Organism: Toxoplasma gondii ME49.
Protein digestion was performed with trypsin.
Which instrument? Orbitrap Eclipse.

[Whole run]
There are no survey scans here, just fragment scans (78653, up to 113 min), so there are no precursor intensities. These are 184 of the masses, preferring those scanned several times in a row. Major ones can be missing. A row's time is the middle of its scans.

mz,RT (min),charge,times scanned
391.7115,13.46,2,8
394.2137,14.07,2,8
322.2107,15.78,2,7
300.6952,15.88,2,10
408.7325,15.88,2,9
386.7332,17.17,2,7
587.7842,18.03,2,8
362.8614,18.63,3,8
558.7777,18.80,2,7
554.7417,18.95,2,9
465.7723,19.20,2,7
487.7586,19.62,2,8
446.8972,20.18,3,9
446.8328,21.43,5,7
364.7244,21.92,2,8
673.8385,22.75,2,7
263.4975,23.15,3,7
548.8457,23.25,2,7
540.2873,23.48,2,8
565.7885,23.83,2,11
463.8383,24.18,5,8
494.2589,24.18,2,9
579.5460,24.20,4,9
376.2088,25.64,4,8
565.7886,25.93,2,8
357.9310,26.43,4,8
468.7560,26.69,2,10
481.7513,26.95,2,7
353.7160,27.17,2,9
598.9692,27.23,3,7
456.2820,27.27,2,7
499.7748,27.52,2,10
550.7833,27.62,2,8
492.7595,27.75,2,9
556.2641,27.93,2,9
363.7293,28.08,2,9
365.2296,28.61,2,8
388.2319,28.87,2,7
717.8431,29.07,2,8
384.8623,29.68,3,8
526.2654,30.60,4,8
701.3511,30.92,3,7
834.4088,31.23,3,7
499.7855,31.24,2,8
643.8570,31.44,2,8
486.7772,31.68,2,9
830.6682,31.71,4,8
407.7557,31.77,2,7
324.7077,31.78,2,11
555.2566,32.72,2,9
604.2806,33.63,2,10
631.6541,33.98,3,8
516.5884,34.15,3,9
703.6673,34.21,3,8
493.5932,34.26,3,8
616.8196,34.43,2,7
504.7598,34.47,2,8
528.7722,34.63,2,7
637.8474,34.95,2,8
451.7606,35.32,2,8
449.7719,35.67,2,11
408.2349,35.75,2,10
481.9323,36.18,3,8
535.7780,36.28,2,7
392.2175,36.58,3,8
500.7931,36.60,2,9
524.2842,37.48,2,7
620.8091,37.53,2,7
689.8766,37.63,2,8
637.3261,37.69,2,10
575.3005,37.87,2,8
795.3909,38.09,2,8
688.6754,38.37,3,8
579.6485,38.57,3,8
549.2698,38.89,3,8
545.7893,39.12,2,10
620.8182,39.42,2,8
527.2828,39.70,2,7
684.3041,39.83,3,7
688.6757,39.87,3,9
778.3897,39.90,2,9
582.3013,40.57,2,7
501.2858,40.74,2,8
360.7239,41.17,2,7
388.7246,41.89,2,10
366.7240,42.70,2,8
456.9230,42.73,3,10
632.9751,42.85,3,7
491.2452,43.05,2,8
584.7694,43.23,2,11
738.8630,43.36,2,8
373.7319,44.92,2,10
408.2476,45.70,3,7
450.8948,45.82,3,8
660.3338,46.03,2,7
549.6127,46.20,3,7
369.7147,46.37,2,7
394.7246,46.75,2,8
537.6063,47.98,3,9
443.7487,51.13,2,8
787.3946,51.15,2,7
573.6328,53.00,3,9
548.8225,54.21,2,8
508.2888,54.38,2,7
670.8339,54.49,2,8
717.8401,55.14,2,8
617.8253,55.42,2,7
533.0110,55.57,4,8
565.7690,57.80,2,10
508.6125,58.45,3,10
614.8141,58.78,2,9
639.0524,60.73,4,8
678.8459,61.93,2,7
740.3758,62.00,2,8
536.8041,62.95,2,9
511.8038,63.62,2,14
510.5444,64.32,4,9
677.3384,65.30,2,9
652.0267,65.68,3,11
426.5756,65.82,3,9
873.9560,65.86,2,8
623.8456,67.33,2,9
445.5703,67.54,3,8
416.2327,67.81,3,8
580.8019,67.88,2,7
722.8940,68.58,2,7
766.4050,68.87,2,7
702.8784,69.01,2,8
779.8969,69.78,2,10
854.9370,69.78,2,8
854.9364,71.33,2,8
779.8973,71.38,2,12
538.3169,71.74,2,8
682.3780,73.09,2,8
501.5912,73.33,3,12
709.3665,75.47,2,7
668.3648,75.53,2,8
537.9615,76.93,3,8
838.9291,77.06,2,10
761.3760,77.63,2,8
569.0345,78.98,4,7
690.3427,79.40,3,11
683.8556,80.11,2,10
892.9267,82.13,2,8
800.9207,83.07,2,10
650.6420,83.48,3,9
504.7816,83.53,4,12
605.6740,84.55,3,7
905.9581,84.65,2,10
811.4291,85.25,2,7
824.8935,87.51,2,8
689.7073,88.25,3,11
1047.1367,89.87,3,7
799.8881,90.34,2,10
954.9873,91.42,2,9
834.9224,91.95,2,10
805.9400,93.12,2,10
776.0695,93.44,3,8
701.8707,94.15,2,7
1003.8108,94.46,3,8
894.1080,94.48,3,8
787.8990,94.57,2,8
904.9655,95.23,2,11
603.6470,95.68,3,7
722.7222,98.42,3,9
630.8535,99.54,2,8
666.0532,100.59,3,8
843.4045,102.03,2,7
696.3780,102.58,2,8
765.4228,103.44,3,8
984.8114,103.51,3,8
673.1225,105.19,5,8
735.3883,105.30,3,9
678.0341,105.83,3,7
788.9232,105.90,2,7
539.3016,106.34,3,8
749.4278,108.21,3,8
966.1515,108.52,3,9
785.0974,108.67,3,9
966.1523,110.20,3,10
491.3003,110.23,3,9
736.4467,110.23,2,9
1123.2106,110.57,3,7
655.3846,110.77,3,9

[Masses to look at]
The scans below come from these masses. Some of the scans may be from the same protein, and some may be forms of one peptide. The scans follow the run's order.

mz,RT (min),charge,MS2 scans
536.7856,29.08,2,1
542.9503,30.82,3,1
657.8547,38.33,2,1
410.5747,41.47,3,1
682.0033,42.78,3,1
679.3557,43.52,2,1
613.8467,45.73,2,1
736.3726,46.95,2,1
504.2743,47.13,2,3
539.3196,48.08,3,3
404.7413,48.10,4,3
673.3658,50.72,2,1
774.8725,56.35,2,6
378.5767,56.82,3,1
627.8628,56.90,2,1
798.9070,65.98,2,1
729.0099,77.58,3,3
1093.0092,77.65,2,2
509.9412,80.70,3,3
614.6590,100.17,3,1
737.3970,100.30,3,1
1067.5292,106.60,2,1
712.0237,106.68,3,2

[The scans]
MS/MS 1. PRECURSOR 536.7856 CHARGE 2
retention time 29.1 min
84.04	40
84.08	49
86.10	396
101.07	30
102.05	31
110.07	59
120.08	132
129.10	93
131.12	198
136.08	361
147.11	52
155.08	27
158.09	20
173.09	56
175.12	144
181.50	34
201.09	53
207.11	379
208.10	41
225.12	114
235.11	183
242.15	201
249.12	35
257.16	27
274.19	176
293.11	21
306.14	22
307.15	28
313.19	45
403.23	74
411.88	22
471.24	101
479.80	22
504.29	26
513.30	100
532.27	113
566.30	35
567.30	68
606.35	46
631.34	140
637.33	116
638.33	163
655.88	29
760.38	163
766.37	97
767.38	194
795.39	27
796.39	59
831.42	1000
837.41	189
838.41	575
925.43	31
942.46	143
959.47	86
Possible identities:
- LQAEVEEVR	near certain, 99%
Source protein: Uncharacterized protein (TGME49_254570, S8GSZ6)
Assigned peaks:
  84.04 imm. E-H2O
  86.10 imm. L/I
  101.07 imm. Q
  102.05 imm. E
  158.09 y1-NH3
  173.09 internal AE-CO
  175.12 y1
  201.09 internal AE
  225.12 b2-NH3
  242.15 b2
  257.16 y2-NH3
  274.19 y2
  313.19 b3
  403.23 y3
  471.24 y8-H2O^2
  532.27 y4
  631.34 y5
  760.38 y6
  831.42 y7
  942.46 y8-NH3
Probably mixed in: AYAEAYEVR [z=2] - b2 235.11, b3 306.14, y4 566.30, y5 637.33, y6 766.37, y7 837.41

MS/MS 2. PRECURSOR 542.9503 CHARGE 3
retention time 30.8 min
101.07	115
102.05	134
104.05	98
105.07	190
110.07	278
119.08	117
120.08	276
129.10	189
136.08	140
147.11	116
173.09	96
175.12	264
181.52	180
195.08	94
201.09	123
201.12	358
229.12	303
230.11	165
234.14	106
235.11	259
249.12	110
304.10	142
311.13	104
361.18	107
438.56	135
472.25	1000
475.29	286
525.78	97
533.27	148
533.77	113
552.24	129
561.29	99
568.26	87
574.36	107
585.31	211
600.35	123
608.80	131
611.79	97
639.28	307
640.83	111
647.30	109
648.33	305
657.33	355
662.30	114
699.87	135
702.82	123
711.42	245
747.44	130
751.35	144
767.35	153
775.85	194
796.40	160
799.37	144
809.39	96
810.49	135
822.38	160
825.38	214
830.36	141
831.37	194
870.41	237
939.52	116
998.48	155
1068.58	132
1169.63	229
Possible identities:
- VETQTEEVHVLQSK	near certain, 99%
Source protein: Uncharacterized protein (TGME49_254570, S8GSZ6)
Assigned peaks:
  101.07 imm. Q
  102.05 imm. E
  110.07 imm. H
  129.10 y1-H2O
  147.11 y1
  173.09 y3-NH3^2
  201.12 a2
  229.12 b2
  234.14 y2
  475.29 y4
  525.78 y9-H2O^2
  568.26 b10-NH3^2
  574.36 y5
  585.31 y10^2
  640.83 y11-NH3^2
  699.87 y12^2
  711.42 y6
  810.49 y7
  939.52 y8
  1068.58 y9
  1169.63 y10

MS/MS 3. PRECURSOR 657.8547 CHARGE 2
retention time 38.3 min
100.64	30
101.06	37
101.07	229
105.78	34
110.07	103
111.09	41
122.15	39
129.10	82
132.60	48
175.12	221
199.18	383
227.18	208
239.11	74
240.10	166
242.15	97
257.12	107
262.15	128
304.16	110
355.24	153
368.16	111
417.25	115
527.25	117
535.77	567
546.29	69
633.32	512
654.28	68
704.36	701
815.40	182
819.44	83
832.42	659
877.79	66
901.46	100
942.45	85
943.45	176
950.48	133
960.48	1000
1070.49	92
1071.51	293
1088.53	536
Possible identities:
- LLQQQASELER	near certain, 99%
Source protein: Uncharacterized protein (TGME49_254570, S8GSZ6)
Assigned peaks:
  101.07 imm. Q
  175.12 y1
  199.18 a2
  227.18 b2
  242.15 internal LQ
  257.12 internal QQ
  304.16 y2
  355.24 b3
  417.25 y3
  535.77 y9-H2O^2
  546.29 y4
  633.32 y5
  704.36 y6
  815.40 y7-NH3
  832.42 y7
  943.45 y8-NH3
  960.48 y8
  1071.51 y9-NH3
  1088.53 y9

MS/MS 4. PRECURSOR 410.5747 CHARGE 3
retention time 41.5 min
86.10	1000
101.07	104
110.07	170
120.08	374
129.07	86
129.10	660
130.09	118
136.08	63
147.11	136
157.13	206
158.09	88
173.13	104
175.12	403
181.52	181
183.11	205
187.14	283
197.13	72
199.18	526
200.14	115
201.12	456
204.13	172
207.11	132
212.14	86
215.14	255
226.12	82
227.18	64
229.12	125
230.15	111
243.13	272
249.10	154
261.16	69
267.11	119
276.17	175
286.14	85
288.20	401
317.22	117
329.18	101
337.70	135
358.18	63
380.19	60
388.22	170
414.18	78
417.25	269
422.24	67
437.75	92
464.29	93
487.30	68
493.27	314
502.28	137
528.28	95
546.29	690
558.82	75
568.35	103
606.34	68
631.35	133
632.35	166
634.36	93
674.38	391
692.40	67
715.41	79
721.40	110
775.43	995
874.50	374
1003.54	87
Possible identities:
- LLEVTKEELR	near certain, 99%
Source protein: Uncharacterized protein (TGME49_254570, S8GSZ6)
Assigned peaks:
  86.10 imm. L/I
  158.09 y1-NH3
  173.13 internal VT-CO
  175.12 y1
  183.11 internal VT-H2O
  199.18 a2
  201.12 internal VT
  212.14 internal TK-H2O
  215.14 internal LE-CO
  227.18 b2
  229.12 internal EV
  230.15 internal TK
  243.13 internal LE
  288.20 y2
  329.18 y5-NH3^2
  337.70 y5^2
  388.22 y6^2
  417.25 y3
  437.75 y7^2
  493.27 y8-H2O^2
  502.28 y8^2
  528.28 y4-H2O
  546.29 y4
  558.82 y9^2
  674.38 y5
  775.43 y6
  874.50 y7
  1003.54 y8

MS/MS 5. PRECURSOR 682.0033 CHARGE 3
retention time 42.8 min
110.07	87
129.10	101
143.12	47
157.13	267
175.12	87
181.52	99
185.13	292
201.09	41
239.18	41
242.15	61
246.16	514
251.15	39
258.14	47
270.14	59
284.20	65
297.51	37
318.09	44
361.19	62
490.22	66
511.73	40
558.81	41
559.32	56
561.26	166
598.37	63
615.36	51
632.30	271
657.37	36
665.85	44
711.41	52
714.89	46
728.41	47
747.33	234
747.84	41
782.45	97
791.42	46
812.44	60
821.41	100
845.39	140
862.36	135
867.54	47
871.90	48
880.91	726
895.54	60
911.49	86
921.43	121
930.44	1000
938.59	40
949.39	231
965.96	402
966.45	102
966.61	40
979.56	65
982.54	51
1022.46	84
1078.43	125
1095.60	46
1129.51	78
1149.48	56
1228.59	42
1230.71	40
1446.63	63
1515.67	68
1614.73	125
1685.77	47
Possible identities:
- LAVASRPSLAESDDAAEDAR	near certain, 99%
Source protein: Uncharacterized protein (TGME49_254570, S8GSZ6)
Assigned peaks:
  157.13 a2
  175.12 y1
  185.13 b2
  201.09 internal AE
  242.15 internal AVA
  246.16 y2
  258.14 internal VAS
  284.20 b3
  318.09 internal SDD
  361.19 y3
  490.22 y4
  561.26 y5
  598.37 b6
  632.30 y6
  747.33 y7
  782.45 b8
  845.39 y16^2
  862.36 y8
  867.54 a9
  871.90 y17-H2O^2
  880.91 y17^2
  895.54 b9
  921.43 y18-H2O^2
  930.44 y18^2
  949.39 y9
  965.96 y19^2
  1078.43 y10
  1095.60 b11
  1149.48 y11
  1446.63 y14

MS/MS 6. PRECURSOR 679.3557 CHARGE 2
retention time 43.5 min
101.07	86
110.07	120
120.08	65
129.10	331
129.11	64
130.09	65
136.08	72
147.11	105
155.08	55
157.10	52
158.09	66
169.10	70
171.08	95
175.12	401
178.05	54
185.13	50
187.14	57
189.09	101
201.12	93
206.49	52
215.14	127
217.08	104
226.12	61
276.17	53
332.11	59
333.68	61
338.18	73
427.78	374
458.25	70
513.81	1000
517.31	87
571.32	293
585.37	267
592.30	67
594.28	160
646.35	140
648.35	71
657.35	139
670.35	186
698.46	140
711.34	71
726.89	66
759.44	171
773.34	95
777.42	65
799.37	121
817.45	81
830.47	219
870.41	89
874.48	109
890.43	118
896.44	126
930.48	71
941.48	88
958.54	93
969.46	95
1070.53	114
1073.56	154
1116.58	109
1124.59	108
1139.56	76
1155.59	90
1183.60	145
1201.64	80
Possible identities:
- GVQDQAIELQTR	near certain, 99%
Source protein: Uncharacterized protein (TGME49_254570, S8GSZ6)
Assigned peaks:
  101.07 imm. Q
  129.10 a2
  129.11 imm. R
  157.10 b2
  158.09 y1-NH3
  175.12 y1
  276.17 y2
  517.31 y4
  592.30 y10-H2O^2
  646.35 y5
  670.35 parent-H2O^2
  759.44 y6
  830.47 y7
  958.54 y8
  1073.56 y9
  1183.60 b11
  1201.64 y10

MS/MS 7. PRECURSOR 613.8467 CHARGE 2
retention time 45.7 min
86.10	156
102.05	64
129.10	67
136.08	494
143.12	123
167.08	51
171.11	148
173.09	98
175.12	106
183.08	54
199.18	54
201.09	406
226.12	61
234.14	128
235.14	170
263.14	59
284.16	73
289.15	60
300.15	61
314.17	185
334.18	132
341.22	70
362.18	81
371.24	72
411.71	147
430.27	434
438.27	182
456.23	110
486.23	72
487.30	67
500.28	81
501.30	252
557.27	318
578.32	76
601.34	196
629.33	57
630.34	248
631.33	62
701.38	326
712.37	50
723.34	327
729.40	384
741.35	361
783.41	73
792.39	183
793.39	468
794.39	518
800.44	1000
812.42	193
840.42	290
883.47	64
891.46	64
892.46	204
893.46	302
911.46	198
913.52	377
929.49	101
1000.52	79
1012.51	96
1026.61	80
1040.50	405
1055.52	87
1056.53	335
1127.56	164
Possible identities:
- EALLAQNAQLR	near certain, 99%
Source protein: Uncharacterized protein (TGME49_254570, S8GSZ6)
Assigned peaks:
  86.10 imm. L/I
  102.05 a1
  173.09 a2
  175.12 y1
  183.08 b2-H2O
  201.09 b2
  314.17 b3
  487.30 y4
  601.34 y5
  712.37 y6-NH3
  729.40 y6
  783.41 y7-NH3
  800.44 y7
  913.52 y8
  1026.61 y9
Probably mixed in: REEAAPSVAEVAEAPVSK [z=3] - y2 234.14, y4 430.27, b4 486.23, b5 557.27, y7 701.38, b7 741.35, b8 840.42, b9 911.46, y9 929.49, y10 1000.52, b10 1040.50

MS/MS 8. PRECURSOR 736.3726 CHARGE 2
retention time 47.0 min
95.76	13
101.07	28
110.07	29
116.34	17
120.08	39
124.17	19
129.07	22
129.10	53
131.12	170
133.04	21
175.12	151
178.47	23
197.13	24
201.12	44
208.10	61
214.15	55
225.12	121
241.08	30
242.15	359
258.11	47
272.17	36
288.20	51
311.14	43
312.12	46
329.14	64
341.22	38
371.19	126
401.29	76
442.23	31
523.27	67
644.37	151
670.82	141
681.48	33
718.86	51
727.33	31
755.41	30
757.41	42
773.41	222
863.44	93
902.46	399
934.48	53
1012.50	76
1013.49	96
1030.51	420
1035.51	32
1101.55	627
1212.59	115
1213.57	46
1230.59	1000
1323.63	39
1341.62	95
Possible identities:
- LQEAQEENELLR	near certain, 99%
Source protein: Uncharacterized protein (TGME49_254570, S8GSZ6)
Assigned peaks:
  101.07 imm. Q
  175.12 y1
  214.15 a2
  225.12 b2-NH3
  242.15 b2
  258.11 internal QE
  288.20 y2
  311.14 internal QEA-H2O
  329.14 internal QEA
  371.19 b3
  401.29 y3
  442.23 b4
  644.37 y5
  670.82 y11-H2O^2
  755.41 y6-H2O
  773.41 y6
  902.46 y7
  1012.50 y8-H2O
  1013.49 y8-NH3
  1030.51 y8
  1101.55 y9
  1212.59 y10-H2O
  1213.57 y10-NH3
  1230.59 y10
  1341.62 y11-NH3

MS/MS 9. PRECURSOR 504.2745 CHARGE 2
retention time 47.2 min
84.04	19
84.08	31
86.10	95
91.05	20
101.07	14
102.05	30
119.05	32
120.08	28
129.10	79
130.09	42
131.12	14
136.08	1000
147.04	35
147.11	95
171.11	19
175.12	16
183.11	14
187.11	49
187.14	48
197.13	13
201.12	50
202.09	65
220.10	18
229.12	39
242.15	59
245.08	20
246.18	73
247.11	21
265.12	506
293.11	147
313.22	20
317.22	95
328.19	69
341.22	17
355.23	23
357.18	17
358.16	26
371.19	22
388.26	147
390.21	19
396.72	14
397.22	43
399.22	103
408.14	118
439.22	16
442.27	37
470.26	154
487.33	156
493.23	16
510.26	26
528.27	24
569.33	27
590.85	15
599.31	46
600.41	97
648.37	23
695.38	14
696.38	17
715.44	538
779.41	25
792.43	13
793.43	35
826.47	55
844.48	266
Possible identities:
- YEDIVAAVK	near certain, 99%
Source protein: Glyceraldehyde-3-phosphate dehydrogenase (GAPDH1, A0A125YJ40)
Assigned peaks:
  84.04 imm. E-H2O
  84.08 imm. K-NH3
  86.10 imm. L/I
  102.05 imm. E
  129.10 y1-H2O
  130.09 y1-NH3
  136.08 imm. Y
  147.11 y1
  171.11 internal VA
  201.12 internal DI-CO
  229.12 internal DI
  242.15 internal VAA
  245.08 internal ED
  246.18 y2
  265.12 a2
  293.11 b2
  317.22 y3
  328.19 internal DIV
  341.22 internal VAAV
  355.23 internal IVAA
  358.16 internal EDI
  388.26 y4
  399.22 internal DIVA
  408.14 b3
  487.33 y5
  600.41 y6
  715.44 y7
  826.47 y8-H2O
  844.48 y8

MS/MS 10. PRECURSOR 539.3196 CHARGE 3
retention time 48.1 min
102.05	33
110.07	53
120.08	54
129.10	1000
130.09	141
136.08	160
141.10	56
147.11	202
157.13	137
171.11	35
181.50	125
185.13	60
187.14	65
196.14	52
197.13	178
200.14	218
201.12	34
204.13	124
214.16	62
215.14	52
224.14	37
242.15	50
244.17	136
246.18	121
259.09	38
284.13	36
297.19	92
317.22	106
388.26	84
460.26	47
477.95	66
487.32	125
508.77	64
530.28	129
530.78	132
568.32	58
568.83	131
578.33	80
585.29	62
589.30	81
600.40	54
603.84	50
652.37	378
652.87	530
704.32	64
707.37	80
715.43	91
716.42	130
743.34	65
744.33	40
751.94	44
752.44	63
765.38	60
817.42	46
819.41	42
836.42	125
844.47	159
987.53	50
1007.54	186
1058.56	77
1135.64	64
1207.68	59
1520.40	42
Against scan 9, the neutral mass is about 608.40 Da heavier. Recurring here: scan 9's y1, y2, y3, y4, y5, y6, y7 and y8.
Possible identities:
- LAKPAKYEDIVAAVK	near certain, 99%
Source protein: Glyceraldehyde-3-phosphate dehydrogenase (GAPDH1, A0A125YJ40)
Assigned peaks:
  102.05 imm. E
  129.10 y1-H2O
  130.09 y1-NH3
  136.08 imm. Y
  147.11 y1
  157.13 a2
  185.13 b2
  197.13 b4-NH3^2
  242.15 internal VAA
  244.17 y5^2
  246.18 y2
  297.19 internal AKP
  317.22 y3
  388.26 y4
  460.26 internal PAKY
  477.95 y13^3
  487.32 y5
  508.77 b9^2
  568.32 y10^2
  589.30 internal PAKYE
  600.40 y6
  603.84 y11^2
  652.37 y12^2
  652.87 y12^2 iso1
  704.32 internal PAKYED
  715.43 y7
  716.42 y13^2
  751.94 y14^2
  752.44 y14^2 iso1
  844.47 y8
  1007.54 y9
  1135.64 y10

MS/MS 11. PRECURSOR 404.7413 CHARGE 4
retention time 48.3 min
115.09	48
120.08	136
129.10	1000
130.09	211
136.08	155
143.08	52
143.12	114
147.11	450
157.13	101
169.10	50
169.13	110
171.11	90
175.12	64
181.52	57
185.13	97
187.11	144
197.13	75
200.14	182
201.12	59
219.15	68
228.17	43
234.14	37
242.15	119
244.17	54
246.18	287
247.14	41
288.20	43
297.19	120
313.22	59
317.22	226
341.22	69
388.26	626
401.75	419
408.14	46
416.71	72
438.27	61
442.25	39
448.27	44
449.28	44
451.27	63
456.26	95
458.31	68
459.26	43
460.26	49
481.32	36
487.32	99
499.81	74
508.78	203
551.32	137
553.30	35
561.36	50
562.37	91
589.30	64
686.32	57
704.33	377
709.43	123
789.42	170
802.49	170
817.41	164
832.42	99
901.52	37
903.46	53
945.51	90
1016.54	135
Same neutral mass as scan 10, in a different charge state and at about the same time. The peaks in common include that scan's b2, b9^2, y1, y2, y3, y4, y5 and y5^2.
Possible identities:
- LAKPAKYEDIVAAVK	near certain, 99%
Source protein: Glyceraldehyde-3-phosphate dehydrogenase (GAPDH1, A0A125YJ40)
Assigned peaks:
  129.10 y1-H2O
  130.09 y1-NH3
  136.08 imm. Y
  147.11 y1
  157.13 a2
  185.13 b2
  197.13 b4-NH3^2
  228.17 y2-H2O
  242.15 internal VAA
  244.17 y5^2
  246.18 y2
  297.19 internal AKP
  313.22 b3
  317.22 y3
  341.22 internal VAAV
  388.26 y4
  408.14 internal YED
  442.25 b8-H2O^2
  481.32 b5
  487.32 y5
  508.78 b9^2
  589.30 internal PAKYE
  704.33 internal PAKYED
  901.52 b8
  1016.54 b9

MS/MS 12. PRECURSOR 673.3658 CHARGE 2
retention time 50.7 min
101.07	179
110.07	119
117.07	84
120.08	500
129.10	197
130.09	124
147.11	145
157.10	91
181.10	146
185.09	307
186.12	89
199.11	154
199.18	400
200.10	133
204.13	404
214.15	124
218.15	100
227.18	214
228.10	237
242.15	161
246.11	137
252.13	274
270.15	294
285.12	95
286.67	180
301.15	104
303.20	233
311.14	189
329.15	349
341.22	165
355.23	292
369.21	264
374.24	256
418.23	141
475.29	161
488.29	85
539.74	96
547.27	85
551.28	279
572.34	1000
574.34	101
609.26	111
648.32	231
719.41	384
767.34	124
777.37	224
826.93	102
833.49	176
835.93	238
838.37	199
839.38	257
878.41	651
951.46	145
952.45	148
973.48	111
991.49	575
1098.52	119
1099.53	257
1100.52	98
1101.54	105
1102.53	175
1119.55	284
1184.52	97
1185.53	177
Possible identities:
- LLQLTETEAEAK	near certain, 99%
Source protein: Uncharacterized protein (TGME49_254570, S8GSZ6)
Assigned peaks:
  101.07 imm. Q
  129.10 y1-H2O
  130.09 y1-NH3
  147.11 y1
  199.18 a2
  218.15 y2
  227.18 b2
  355.23 b3
  418.23 y4
  547.27 y5
  551.28 y10-H2O^2
  648.32 y6
  777.37 y7
  878.41 y8
  973.48 y9-H2O
  991.49 y9
  1101.54 y10-H2O
  1102.53 y10-NH3
  1119.55 y10

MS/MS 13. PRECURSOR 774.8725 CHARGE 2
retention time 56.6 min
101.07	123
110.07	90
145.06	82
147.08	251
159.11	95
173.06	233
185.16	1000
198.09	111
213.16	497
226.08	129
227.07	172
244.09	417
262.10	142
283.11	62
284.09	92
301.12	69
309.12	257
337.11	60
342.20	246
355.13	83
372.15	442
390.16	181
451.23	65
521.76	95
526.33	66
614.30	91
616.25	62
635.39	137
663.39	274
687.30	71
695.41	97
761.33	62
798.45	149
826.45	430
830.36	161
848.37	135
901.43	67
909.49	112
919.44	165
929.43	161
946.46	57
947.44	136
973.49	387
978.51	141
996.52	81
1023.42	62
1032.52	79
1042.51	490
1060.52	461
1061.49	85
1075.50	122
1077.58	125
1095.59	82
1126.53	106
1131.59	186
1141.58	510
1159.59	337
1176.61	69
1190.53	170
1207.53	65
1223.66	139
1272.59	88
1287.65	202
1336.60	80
Possible identities:
- LVELAHYM[Oxidation]SVQDGA	near certain, 99%
Source protein: Glyceraldehyde-3-phosphate dehydrogenase (GAPDH1, A0A125YJ40)
Assigned peaks:
  101.07 imm. Q
  110.07 imm. H
  145.06 internal DG-CO
  147.08 y2
  173.06 internal DG
  185.16 a2
  213.16 b2
  244.09 y3-H2O
  262.10 y3
  301.12 internal QDG
  342.20 b3
  372.15 y4-H2O
  390.16 y4
  451.23 internal ELAH
  521.76 b9-H2O^2
  526.33 b5
  635.39 a6
  663.39 b6
  798.45 a7
  826.45 b7
  909.49 b8-CH4SO
  973.49 b8
  996.52 b9-CH4SO
  1023.42 y9
  1032.52 a9
  1042.51 b9-H2O
  1060.52 b9
  1095.59 b10-CH4SO
  1131.59 a10
  1141.58 b10-H2O
  1159.59 b10
  1190.53 y11-NH3
  1207.53 y11
  1272.59 y12-CH4SO
  1287.65 b11
  1336.60 y12

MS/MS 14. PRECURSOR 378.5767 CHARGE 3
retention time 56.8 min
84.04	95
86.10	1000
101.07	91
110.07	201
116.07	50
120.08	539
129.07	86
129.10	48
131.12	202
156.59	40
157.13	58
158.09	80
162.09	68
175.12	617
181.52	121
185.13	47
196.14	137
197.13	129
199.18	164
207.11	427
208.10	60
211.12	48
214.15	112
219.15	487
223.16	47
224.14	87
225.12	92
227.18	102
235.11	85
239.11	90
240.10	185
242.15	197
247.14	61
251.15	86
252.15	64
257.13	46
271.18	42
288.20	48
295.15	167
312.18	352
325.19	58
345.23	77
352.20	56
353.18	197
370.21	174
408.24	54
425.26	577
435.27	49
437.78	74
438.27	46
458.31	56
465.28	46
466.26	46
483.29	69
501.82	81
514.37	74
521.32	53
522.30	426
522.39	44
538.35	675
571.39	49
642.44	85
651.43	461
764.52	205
Possible identities:
- LQQLLLLHR	very likely, 95%
- QLQLLLLHR	long shot, 5%
The order of two neighbouring residues is in doubt.
Source protein: Uncharacterized protein (TGME49_254570, S8GSZ6)
Assigned peaks (top candidate):
  84.04 imm. Q-NH3
  86.10 imm. L/I
  101.07 imm. Q
  110.07 imm. H
  156.59 y2^2
  158.09 y1-NH3
  175.12 y1
  199.18 internal LL-CO
  214.15 a2
  223.16 internal LH-CO
  224.14 b2-H2O
  225.12 b2-NH3
  227.18 internal LL
  242.15 b2
  251.15 internal LH
  257.13 internal QQ
  295.15 y2-NH3
  312.18 y2
  352.20 b3-H2O
  353.18 b3-NH3
  370.21 b3
  408.24 y3-NH3
  425.26 y3
  438.27 y7-NH3^2
  465.28 b4-H2O
  466.26 b4-NH3
  483.29 b4
  521.32 y4-NH3
  538.35 y4
  651.43 y5
  764.52 y6

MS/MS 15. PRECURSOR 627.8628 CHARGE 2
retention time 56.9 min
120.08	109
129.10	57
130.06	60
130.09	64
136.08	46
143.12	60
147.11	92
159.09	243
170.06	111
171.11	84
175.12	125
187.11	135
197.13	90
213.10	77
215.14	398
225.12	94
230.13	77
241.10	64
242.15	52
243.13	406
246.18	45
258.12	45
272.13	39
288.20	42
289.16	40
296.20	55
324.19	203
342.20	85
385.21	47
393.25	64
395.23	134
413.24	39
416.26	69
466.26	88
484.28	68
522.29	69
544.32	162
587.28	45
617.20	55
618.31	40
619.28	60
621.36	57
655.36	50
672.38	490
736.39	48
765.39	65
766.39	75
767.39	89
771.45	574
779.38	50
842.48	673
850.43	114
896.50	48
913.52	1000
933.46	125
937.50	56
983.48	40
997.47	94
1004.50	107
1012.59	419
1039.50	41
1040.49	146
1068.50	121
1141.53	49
Possible identities:
- ELVAAVQQQLR	near certain, 99%
Source protein: Uncharacterized protein (TGME49_254570, S8GSZ6)
Assigned peaks:
  143.12 internal VA-CO
  171.11 internal VA
  175.12 y1
  215.14 a2
  225.12 b2-H2O
  242.15 internal QL
  243.13 b2
  288.20 y2
  324.19 b3-H2O
  342.20 b3
  395.23 b4-H2O
  413.24 b4
  416.26 y3
  466.26 b5-H2O
  484.28 b5
  544.32 y4
  655.36 y5-NH3
  672.38 y5
  771.45 y6
  842.48 y7
  896.50 y8-NH3
  913.52 y8
  1012.59 y9
Probably mixed in: WAM[Oxidation]NDVEFVK [z=2] - y1 147.11, y2 246.18, b2 258.12, y3 393.25, y4 522.29, y6 736.39, y7 850.43, y8 997.47, y9 1068.50

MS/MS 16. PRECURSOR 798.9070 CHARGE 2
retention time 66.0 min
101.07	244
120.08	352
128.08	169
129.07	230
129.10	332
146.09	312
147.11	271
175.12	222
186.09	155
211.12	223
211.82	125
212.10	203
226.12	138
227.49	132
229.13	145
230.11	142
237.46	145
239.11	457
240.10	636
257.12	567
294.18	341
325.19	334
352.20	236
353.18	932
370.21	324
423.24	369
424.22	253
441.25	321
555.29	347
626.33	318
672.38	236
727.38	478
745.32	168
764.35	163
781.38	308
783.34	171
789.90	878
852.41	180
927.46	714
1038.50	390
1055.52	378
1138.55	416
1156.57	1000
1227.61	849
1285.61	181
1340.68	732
Possible identities:
- QQLATQEATANFFK	near certain, 99%
Source protein: Uncharacterized protein (TGME49_254570, S8GSZ6)
Assigned peaks:
  101.07 a1
  120.08 imm. F
  129.10 y1-H2O
  147.11 y1
  186.09 internal AN
  212.10 internal TQ-H2O
  229.13 a2
  230.11 internal TQ
  239.11 b2-H2O
  240.10 b2-NH3
  257.12 b2
  294.18 y2
  352.20 b3-H2O
  353.18 b3-NH3
  370.21 b3
  423.24 b4-H2O
  424.22 b4-NH3
  441.25 b4
  555.29 y4
  626.33 y5
  727.38 y6
  781.38 b7-H2O
  789.90 parent-H2O^2
  927.46 y8
  1038.50 y9-NH3
  1055.52 y9
  1138.55 b11-H2O
  1156.57 b11
  1227.61 y11
  1285.61 b12-H2O
  1340.68 y12

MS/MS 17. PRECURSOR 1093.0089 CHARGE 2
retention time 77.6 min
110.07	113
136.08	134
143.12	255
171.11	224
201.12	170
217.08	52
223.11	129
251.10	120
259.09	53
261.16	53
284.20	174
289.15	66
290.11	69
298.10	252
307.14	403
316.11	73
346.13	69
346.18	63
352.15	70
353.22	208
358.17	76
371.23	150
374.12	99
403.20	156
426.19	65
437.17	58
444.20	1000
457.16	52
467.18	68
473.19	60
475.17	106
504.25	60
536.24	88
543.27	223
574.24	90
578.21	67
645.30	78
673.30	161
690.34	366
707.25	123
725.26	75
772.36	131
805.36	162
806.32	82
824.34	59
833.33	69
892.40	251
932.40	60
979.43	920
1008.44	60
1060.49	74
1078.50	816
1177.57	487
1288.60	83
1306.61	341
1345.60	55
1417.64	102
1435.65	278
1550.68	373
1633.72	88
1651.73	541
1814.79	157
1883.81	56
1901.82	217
Possible identities:
- GIISYTDEEVVSSDFVHC[Carbamidomethyl]K	near certain, 99%
Source protein: Glyceraldehyde-3-phosphate dehydrogenase (GAPDH1, A0A125YJ40)
Assigned peaks:
  110.07 imm. H
  136.08 imm. Y
  143.12 a2
  171.11 b2
  201.12 internal IS
  217.08 internal TD
  223.11 internal SY-CO
  251.10 internal SY
  259.09 internal EE
  284.20 b3
  290.11 y2-NH3
  298.10 internal HC[Carbamidomethyl]
  307.14 y2
  346.13 internal TDE
  352.15 internal SYT
  353.22 b4-H2O
  371.23 b4
  374.12 internal DEE
  426.19 y3-H2O
  437.17 internal SSDF
  444.20 y3
  467.18 internal SYTD
  473.19 internal DEEV
  475.17 internal TDEE
  543.27 y4
  645.30 y11-NH3^2
  690.34 y5
  805.36 y6
  892.40 y7
  979.43 y8
  1060.49 y9-H2O
  1078.50 y9
  1177.57 y10
  1288.60 y11-H2O
  1306.61 y11
  1417.64 y12-H2O
  1435.65 y12
  1550.68 y13
  1633.72 y14-H2O
  1651.73 y14
  1814.79 y15
  1883.81 y16-H2O
  1901.82 y16

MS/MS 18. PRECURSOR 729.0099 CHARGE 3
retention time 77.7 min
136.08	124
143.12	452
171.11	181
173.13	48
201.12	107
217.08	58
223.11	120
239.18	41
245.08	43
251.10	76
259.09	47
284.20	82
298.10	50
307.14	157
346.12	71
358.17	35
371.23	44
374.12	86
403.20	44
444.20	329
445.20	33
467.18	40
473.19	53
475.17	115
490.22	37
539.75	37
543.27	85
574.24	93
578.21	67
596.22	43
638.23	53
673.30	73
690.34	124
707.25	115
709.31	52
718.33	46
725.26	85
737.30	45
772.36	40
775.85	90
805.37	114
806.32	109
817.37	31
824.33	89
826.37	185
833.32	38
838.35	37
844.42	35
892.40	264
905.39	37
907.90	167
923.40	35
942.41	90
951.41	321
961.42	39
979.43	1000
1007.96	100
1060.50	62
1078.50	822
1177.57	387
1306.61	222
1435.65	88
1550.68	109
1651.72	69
Same neutral mass as scan 17, at another charge and at about the same time. The peaks in common include scan 17's y7, y8, y9, y10, y11, y12, y13 and y14.
Possible identities:
- GIISYTDEEVVSSDFVHC[Carbamidomethyl]K	near certain, 99%
Source protein: Glyceraldehyde-3-phosphate dehydrogenase (GAPDH1, A0A125YJ40)
Assigned peaks:
  136.08 imm. Y
  143.12 a2
  171.11 b2
  173.13 internal IS-CO
  201.12 internal IS
  217.08 internal TD
  223.11 internal SY-CO
  245.08 internal DE
  251.10 internal SY
  259.09 internal EE
  284.20 b3
  298.10 internal HC[Carbamidomethyl]
  307.14 y2
  346.12 internal TDE
  371.23 b4
  374.12 internal DEE
  444.20 y3
  467.18 internal SYTD
  473.19 internal DEEV
  475.17 internal TDEE
  490.22 y8^2
  539.75 y9^2
  543.27 y4
  690.34 y5
  718.33 y12^2
  775.85 y13^2
  805.37 y6
  817.37 y14-H2O^2
  826.37 y14^2
  892.40 y7
  907.90 y15^2
  942.41 y16-H2O^2
  951.41 y16^2
  961.42 y8-H2O
  979.43 y8
  1007.96 y17^2
  1060.50 y9-H2O
  1078.50 y9
  1177.57 y10
  1306.61 y11
  1435.65 y12
  1550.68 y13
  1651.72 y14

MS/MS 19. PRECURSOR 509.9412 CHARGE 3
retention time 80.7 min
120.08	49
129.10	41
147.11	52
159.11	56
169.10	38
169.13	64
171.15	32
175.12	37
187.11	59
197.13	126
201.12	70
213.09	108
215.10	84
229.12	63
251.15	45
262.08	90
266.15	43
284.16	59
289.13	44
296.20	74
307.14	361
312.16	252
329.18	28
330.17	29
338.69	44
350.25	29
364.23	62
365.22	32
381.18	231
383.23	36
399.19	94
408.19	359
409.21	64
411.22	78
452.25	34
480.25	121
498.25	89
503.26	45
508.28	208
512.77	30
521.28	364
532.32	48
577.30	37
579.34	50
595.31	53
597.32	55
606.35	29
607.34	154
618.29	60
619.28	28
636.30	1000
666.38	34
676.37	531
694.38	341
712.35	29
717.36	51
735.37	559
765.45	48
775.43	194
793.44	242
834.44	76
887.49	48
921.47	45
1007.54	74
Possible identities:
- VPVPDVSVVDLTC[Carbamidomethyl]K	near certain, 98%
Source protein: Glyceraldehyde-3-phosphate dehydrogenase (GAPDH1, A0A125YJ40)
Assigned peaks:
  129.10 y1-H2O
  147.11 y1
  159.11 internal VS-CO
  169.10 internal VS-H2O
  169.13 a2
  187.11 internal VS
  197.13 b2
  201.12 internal DL-CO
  213.09 internal PD
  215.10 internal DV
  229.12 internal DL
  262.08 internal TC[Carbamidomethyl]
  289.13 y2-H2O
  296.20 b3
  307.14 y2
  312.16 internal VPD
  330.17 internal DLT
  399.19 internal PDVS
  408.19 y3
  409.21 y7-NH3^2
  411.22 internal VPDV
  498.25 internal PDVSV
  503.26 y4-H2O
  508.28 b5
  521.28 y4
  595.31 internal PVPDVS
  597.32 internal PDVSVV
  607.34 b6
  618.29 y5-H2O
  619.28 y5-NH3
  636.30 y5
  666.38 a7
  676.37 b7-H2O
  694.38 b7
  717.36 y6-H2O
  735.37 y6
  765.45 a8
  775.43 b8-H2O
  793.44 b8
  834.44 y7
  921.47 y8
  1007.54 b10

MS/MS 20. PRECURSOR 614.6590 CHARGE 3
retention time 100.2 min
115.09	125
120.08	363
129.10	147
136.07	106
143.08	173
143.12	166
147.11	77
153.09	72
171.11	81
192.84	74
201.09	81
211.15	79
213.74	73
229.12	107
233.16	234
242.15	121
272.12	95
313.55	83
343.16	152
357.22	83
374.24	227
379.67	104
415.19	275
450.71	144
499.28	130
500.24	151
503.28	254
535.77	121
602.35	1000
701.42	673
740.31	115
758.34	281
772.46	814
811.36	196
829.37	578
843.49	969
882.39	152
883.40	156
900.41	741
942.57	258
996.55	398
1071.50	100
Possible identities:
- AASQEAAEAAVAAVVENLK	near certain, 99%
Source protein: Uncharacterized protein (TGME49_254570, S8GSZ6)
Assigned peaks:
  115.09 a2
  129.10 y1-H2O
  143.08 b2
  143.12 internal AV-CO
  147.11 y1
  171.11 internal AV
  201.09 internal EA
  229.12 internal VE
  242.15 internal AAV
  272.12 internal EAA
  343.16 internal VEN
  374.24 y3
  503.28 y4
  602.35 y5
  701.42 y6
  758.34 b8
  772.46 y7
  811.36 b9-H2O
  829.37 b9
  843.49 y8
  882.39 b10-H2O
  900.41 b10
  942.57 y9

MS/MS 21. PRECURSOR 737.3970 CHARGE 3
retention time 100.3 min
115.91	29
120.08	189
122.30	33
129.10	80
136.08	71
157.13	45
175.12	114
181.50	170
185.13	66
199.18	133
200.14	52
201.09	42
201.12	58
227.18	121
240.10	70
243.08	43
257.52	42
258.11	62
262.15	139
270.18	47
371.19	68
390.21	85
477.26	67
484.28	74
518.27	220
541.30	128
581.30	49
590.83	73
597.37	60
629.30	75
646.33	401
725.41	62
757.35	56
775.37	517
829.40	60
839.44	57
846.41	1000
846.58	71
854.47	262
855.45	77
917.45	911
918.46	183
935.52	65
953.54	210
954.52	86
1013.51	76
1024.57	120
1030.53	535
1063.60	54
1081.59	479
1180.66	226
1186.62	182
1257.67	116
Possible identities:
- LIEQLQEVAGVLAAEQQQSR	near certain, 99%
Source protein: Uncharacterized protein (TGME49_254570, S8GSZ6)
Assigned peaks:
  157.13 internal LA-CO
  175.12 y1
  185.13 internal LA
  199.18 a2
  201.09 internal AE
  227.18 b2
  240.10 internal EQ-H2O
  258.11 internal EQ
  262.15 y2
  270.18 internal GVL
  371.19 internal IEQ
  390.21 y3
  484.28 b4
  518.27 y4
  597.37 b5
  629.30 y5-NH3
  646.33 y5
  725.41 b6
  775.37 y6
  846.41 y7
  854.47 b7
  855.45 y16-NH3^2
  917.45 y8
  935.52 b8-H2O
  953.54 b8
  1013.51 y9-NH3
  1024.57 b9
  1030.53 y9
  1081.59 b10
  1180.66 b11
  1186.62 y11

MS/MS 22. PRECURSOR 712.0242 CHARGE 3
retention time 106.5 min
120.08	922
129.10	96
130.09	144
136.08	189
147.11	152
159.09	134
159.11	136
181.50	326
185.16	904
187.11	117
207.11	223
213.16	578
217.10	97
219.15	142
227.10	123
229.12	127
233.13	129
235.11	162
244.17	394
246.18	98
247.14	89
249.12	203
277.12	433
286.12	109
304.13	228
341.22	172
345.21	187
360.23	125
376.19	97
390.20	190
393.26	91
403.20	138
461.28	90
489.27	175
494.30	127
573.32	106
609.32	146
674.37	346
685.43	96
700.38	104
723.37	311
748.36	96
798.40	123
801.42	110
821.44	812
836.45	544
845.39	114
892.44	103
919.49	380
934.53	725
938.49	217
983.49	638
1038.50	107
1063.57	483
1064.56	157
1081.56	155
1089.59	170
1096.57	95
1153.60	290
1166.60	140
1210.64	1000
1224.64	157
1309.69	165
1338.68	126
Possible identities:
- FSSVFDINAGIM[Oxidation]LNDTFVK	near certain, 99%
Source protein: Glyceraldehyde-3-phosphate dehydrogenase (GAPDH1, A0A125YJ40)
Assigned peaks:
  120.08 imm. F
  129.10 y1-H2O
  130.09 y1-NH3
  147.11 y1
  207.11 a2
  217.10 b2-H2O
  235.11 b2
  246.18 y2
  304.13 b3-H2O
  376.19 internal FDI
  393.26 y3
  403.20 b4-H2O
  494.30 y4
  609.32 y5
  723.37 y6
  836.45 y7
  919.49 y8-CH4SO
  983.49 y8
  1038.50 b10
  1089.59 y10-CH4SO
  1096.57 y9
  1153.60 y10
  1224.64 y11
  1338.68 y12
Probably mixed in: LVFELFTDITPK [z=2] - b2 213.16, y2 244.17, y3 345.21, b3 360.23, b4 489.27, y5 573.32, y6 674.37, y7 821.44, y8 934.53, y9 1063.57, y10 1210.64

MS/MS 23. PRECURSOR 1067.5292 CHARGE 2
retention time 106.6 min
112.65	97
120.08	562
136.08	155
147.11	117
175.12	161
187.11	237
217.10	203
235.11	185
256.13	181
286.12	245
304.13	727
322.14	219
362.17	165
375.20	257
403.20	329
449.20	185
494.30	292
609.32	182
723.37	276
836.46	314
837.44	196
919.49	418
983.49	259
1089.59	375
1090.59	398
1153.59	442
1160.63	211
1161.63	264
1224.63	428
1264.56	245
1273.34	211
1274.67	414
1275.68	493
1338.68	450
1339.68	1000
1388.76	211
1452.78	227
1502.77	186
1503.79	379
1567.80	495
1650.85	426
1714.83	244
Same neutral mass as scan 22, at another charge and at about the same time. Shared peaks include that scan's y4, y5, y6, y7, y8, y10, y11 and y12.
Possible identities:
- FSSVFDINAGIM[Oxidation]LNDTFVK	near certain, 99%
Source protein: Glyceraldehyde-3-phosphate dehydrogenase (GAPDH1, A0A125YJ40)
Assigned peaks:
  120.08 imm. F
  147.11 y1
  217.10 b2-H2O
  235.11 b2
  304.13 b3-H2O
  322.14 b3
  362.17 internal VFD
  403.20 b4-H2O
  449.20 internal SVFD
  494.30 y4
  609.32 y5
  723.37 y6
  836.46 y7
  919.49 y8-CH4SO
  983.49 y8
  1089.59 y10-CH4SO
  1090.59 y10-CH4SO iso1
  1153.59 y10
  1160.63 y11-CH4SO
  1161.63 y11-CH4SO iso1
  1224.63 y11
  1338.68 y12

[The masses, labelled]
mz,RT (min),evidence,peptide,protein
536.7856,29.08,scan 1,LQAEVEEVR,Uncharacterized protein (S8GSZ6)
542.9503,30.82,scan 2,VETQTEEVHVLQSK,Uncharacterized protein (S8GSZ6)
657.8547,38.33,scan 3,LLQQQASELER,Uncharacterized protein (S8GSZ6)
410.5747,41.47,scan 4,LLEVTKEELR,Uncharacterized protein (S8GSZ6)
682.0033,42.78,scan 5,LAVASRPSLAESDDAAEDAR,Uncharacterized protein (S8GSZ6)
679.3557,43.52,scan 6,GVQDQAIELQTR,Uncharacterized protein (S8GSZ6)
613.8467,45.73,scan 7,EALLAQNAQLR,Uncharacterized protein (S8GSZ6)
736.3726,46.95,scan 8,LQEAQEENELLR,Uncharacterized protein (S8GSZ6)
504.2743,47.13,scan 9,YEDIVAAVK,GAPDH1
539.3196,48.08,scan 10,LAKPAKYEDIVAAVK,GAPDH1
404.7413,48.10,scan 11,LAKPAKYEDIVAAVK,GAPDH1
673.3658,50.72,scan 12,LLQLTETEAEAK,Uncharacterized protein (S8GSZ6)
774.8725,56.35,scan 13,LVELAHYM[Oxidation]SVQDGA,GAPDH1
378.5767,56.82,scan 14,LQQLLLLHR,Uncharacterized protein (S8GSZ6)
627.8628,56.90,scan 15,ELVAAVQQQLR,Uncharacterized protein (S8GSZ6)
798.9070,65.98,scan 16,QQLATQEATANFFK,Uncharacterized protein (S8GSZ6)
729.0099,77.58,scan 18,GIISYTDEEVVSSDFVHC[Carbamidomethyl]K,GAPDH1
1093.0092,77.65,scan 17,GIISYTDEEVVSSDFVHC[Carbamidomethyl]K,GAPDH1
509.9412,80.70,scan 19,VPVPDVSVVDLTC[Carbamidomethyl]K,GAPDH1
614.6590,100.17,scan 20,AASQEAAEAAVAAVVENLK,Uncharacterized protein (S8GSZ6)
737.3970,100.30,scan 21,LIEQLQEVAGVLAAEQQQSR,Uncharacterized protein (S8GSZ6)
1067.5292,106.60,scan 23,FSSVFDINAGIM[Oxidation]LNDTFVK,GAPDH1
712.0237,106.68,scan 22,FSSVFDINAGIM[Oxidation]LNDTFVK,GAPDH1

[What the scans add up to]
- Scans 1, 2, 3, 4, 5, 6, 7, 8, 12, 14, 15, 16, 20 and 21: 14 peptides of Uncharacterized protein (TGME49_254570, S8GSZ6). These scans cover residues 80-90, 92-102, 152-163, 259-270, 488-496, 610-621, 655-665, 681-700, 732-751, 762-775, 808-817, 830-838, 926-939 and 1114-1132 of its 1972 residues.
- Scans 9, 10, 11, 13, 17, 18, 19, 22 and 23: 6 peptides of Glyceraldehyde-3-phosphate dehydrogenase (GAPDH1, A0A125YJ40). These scans cover residues 386-414, 424-461 and 476-489 of its 489 residues.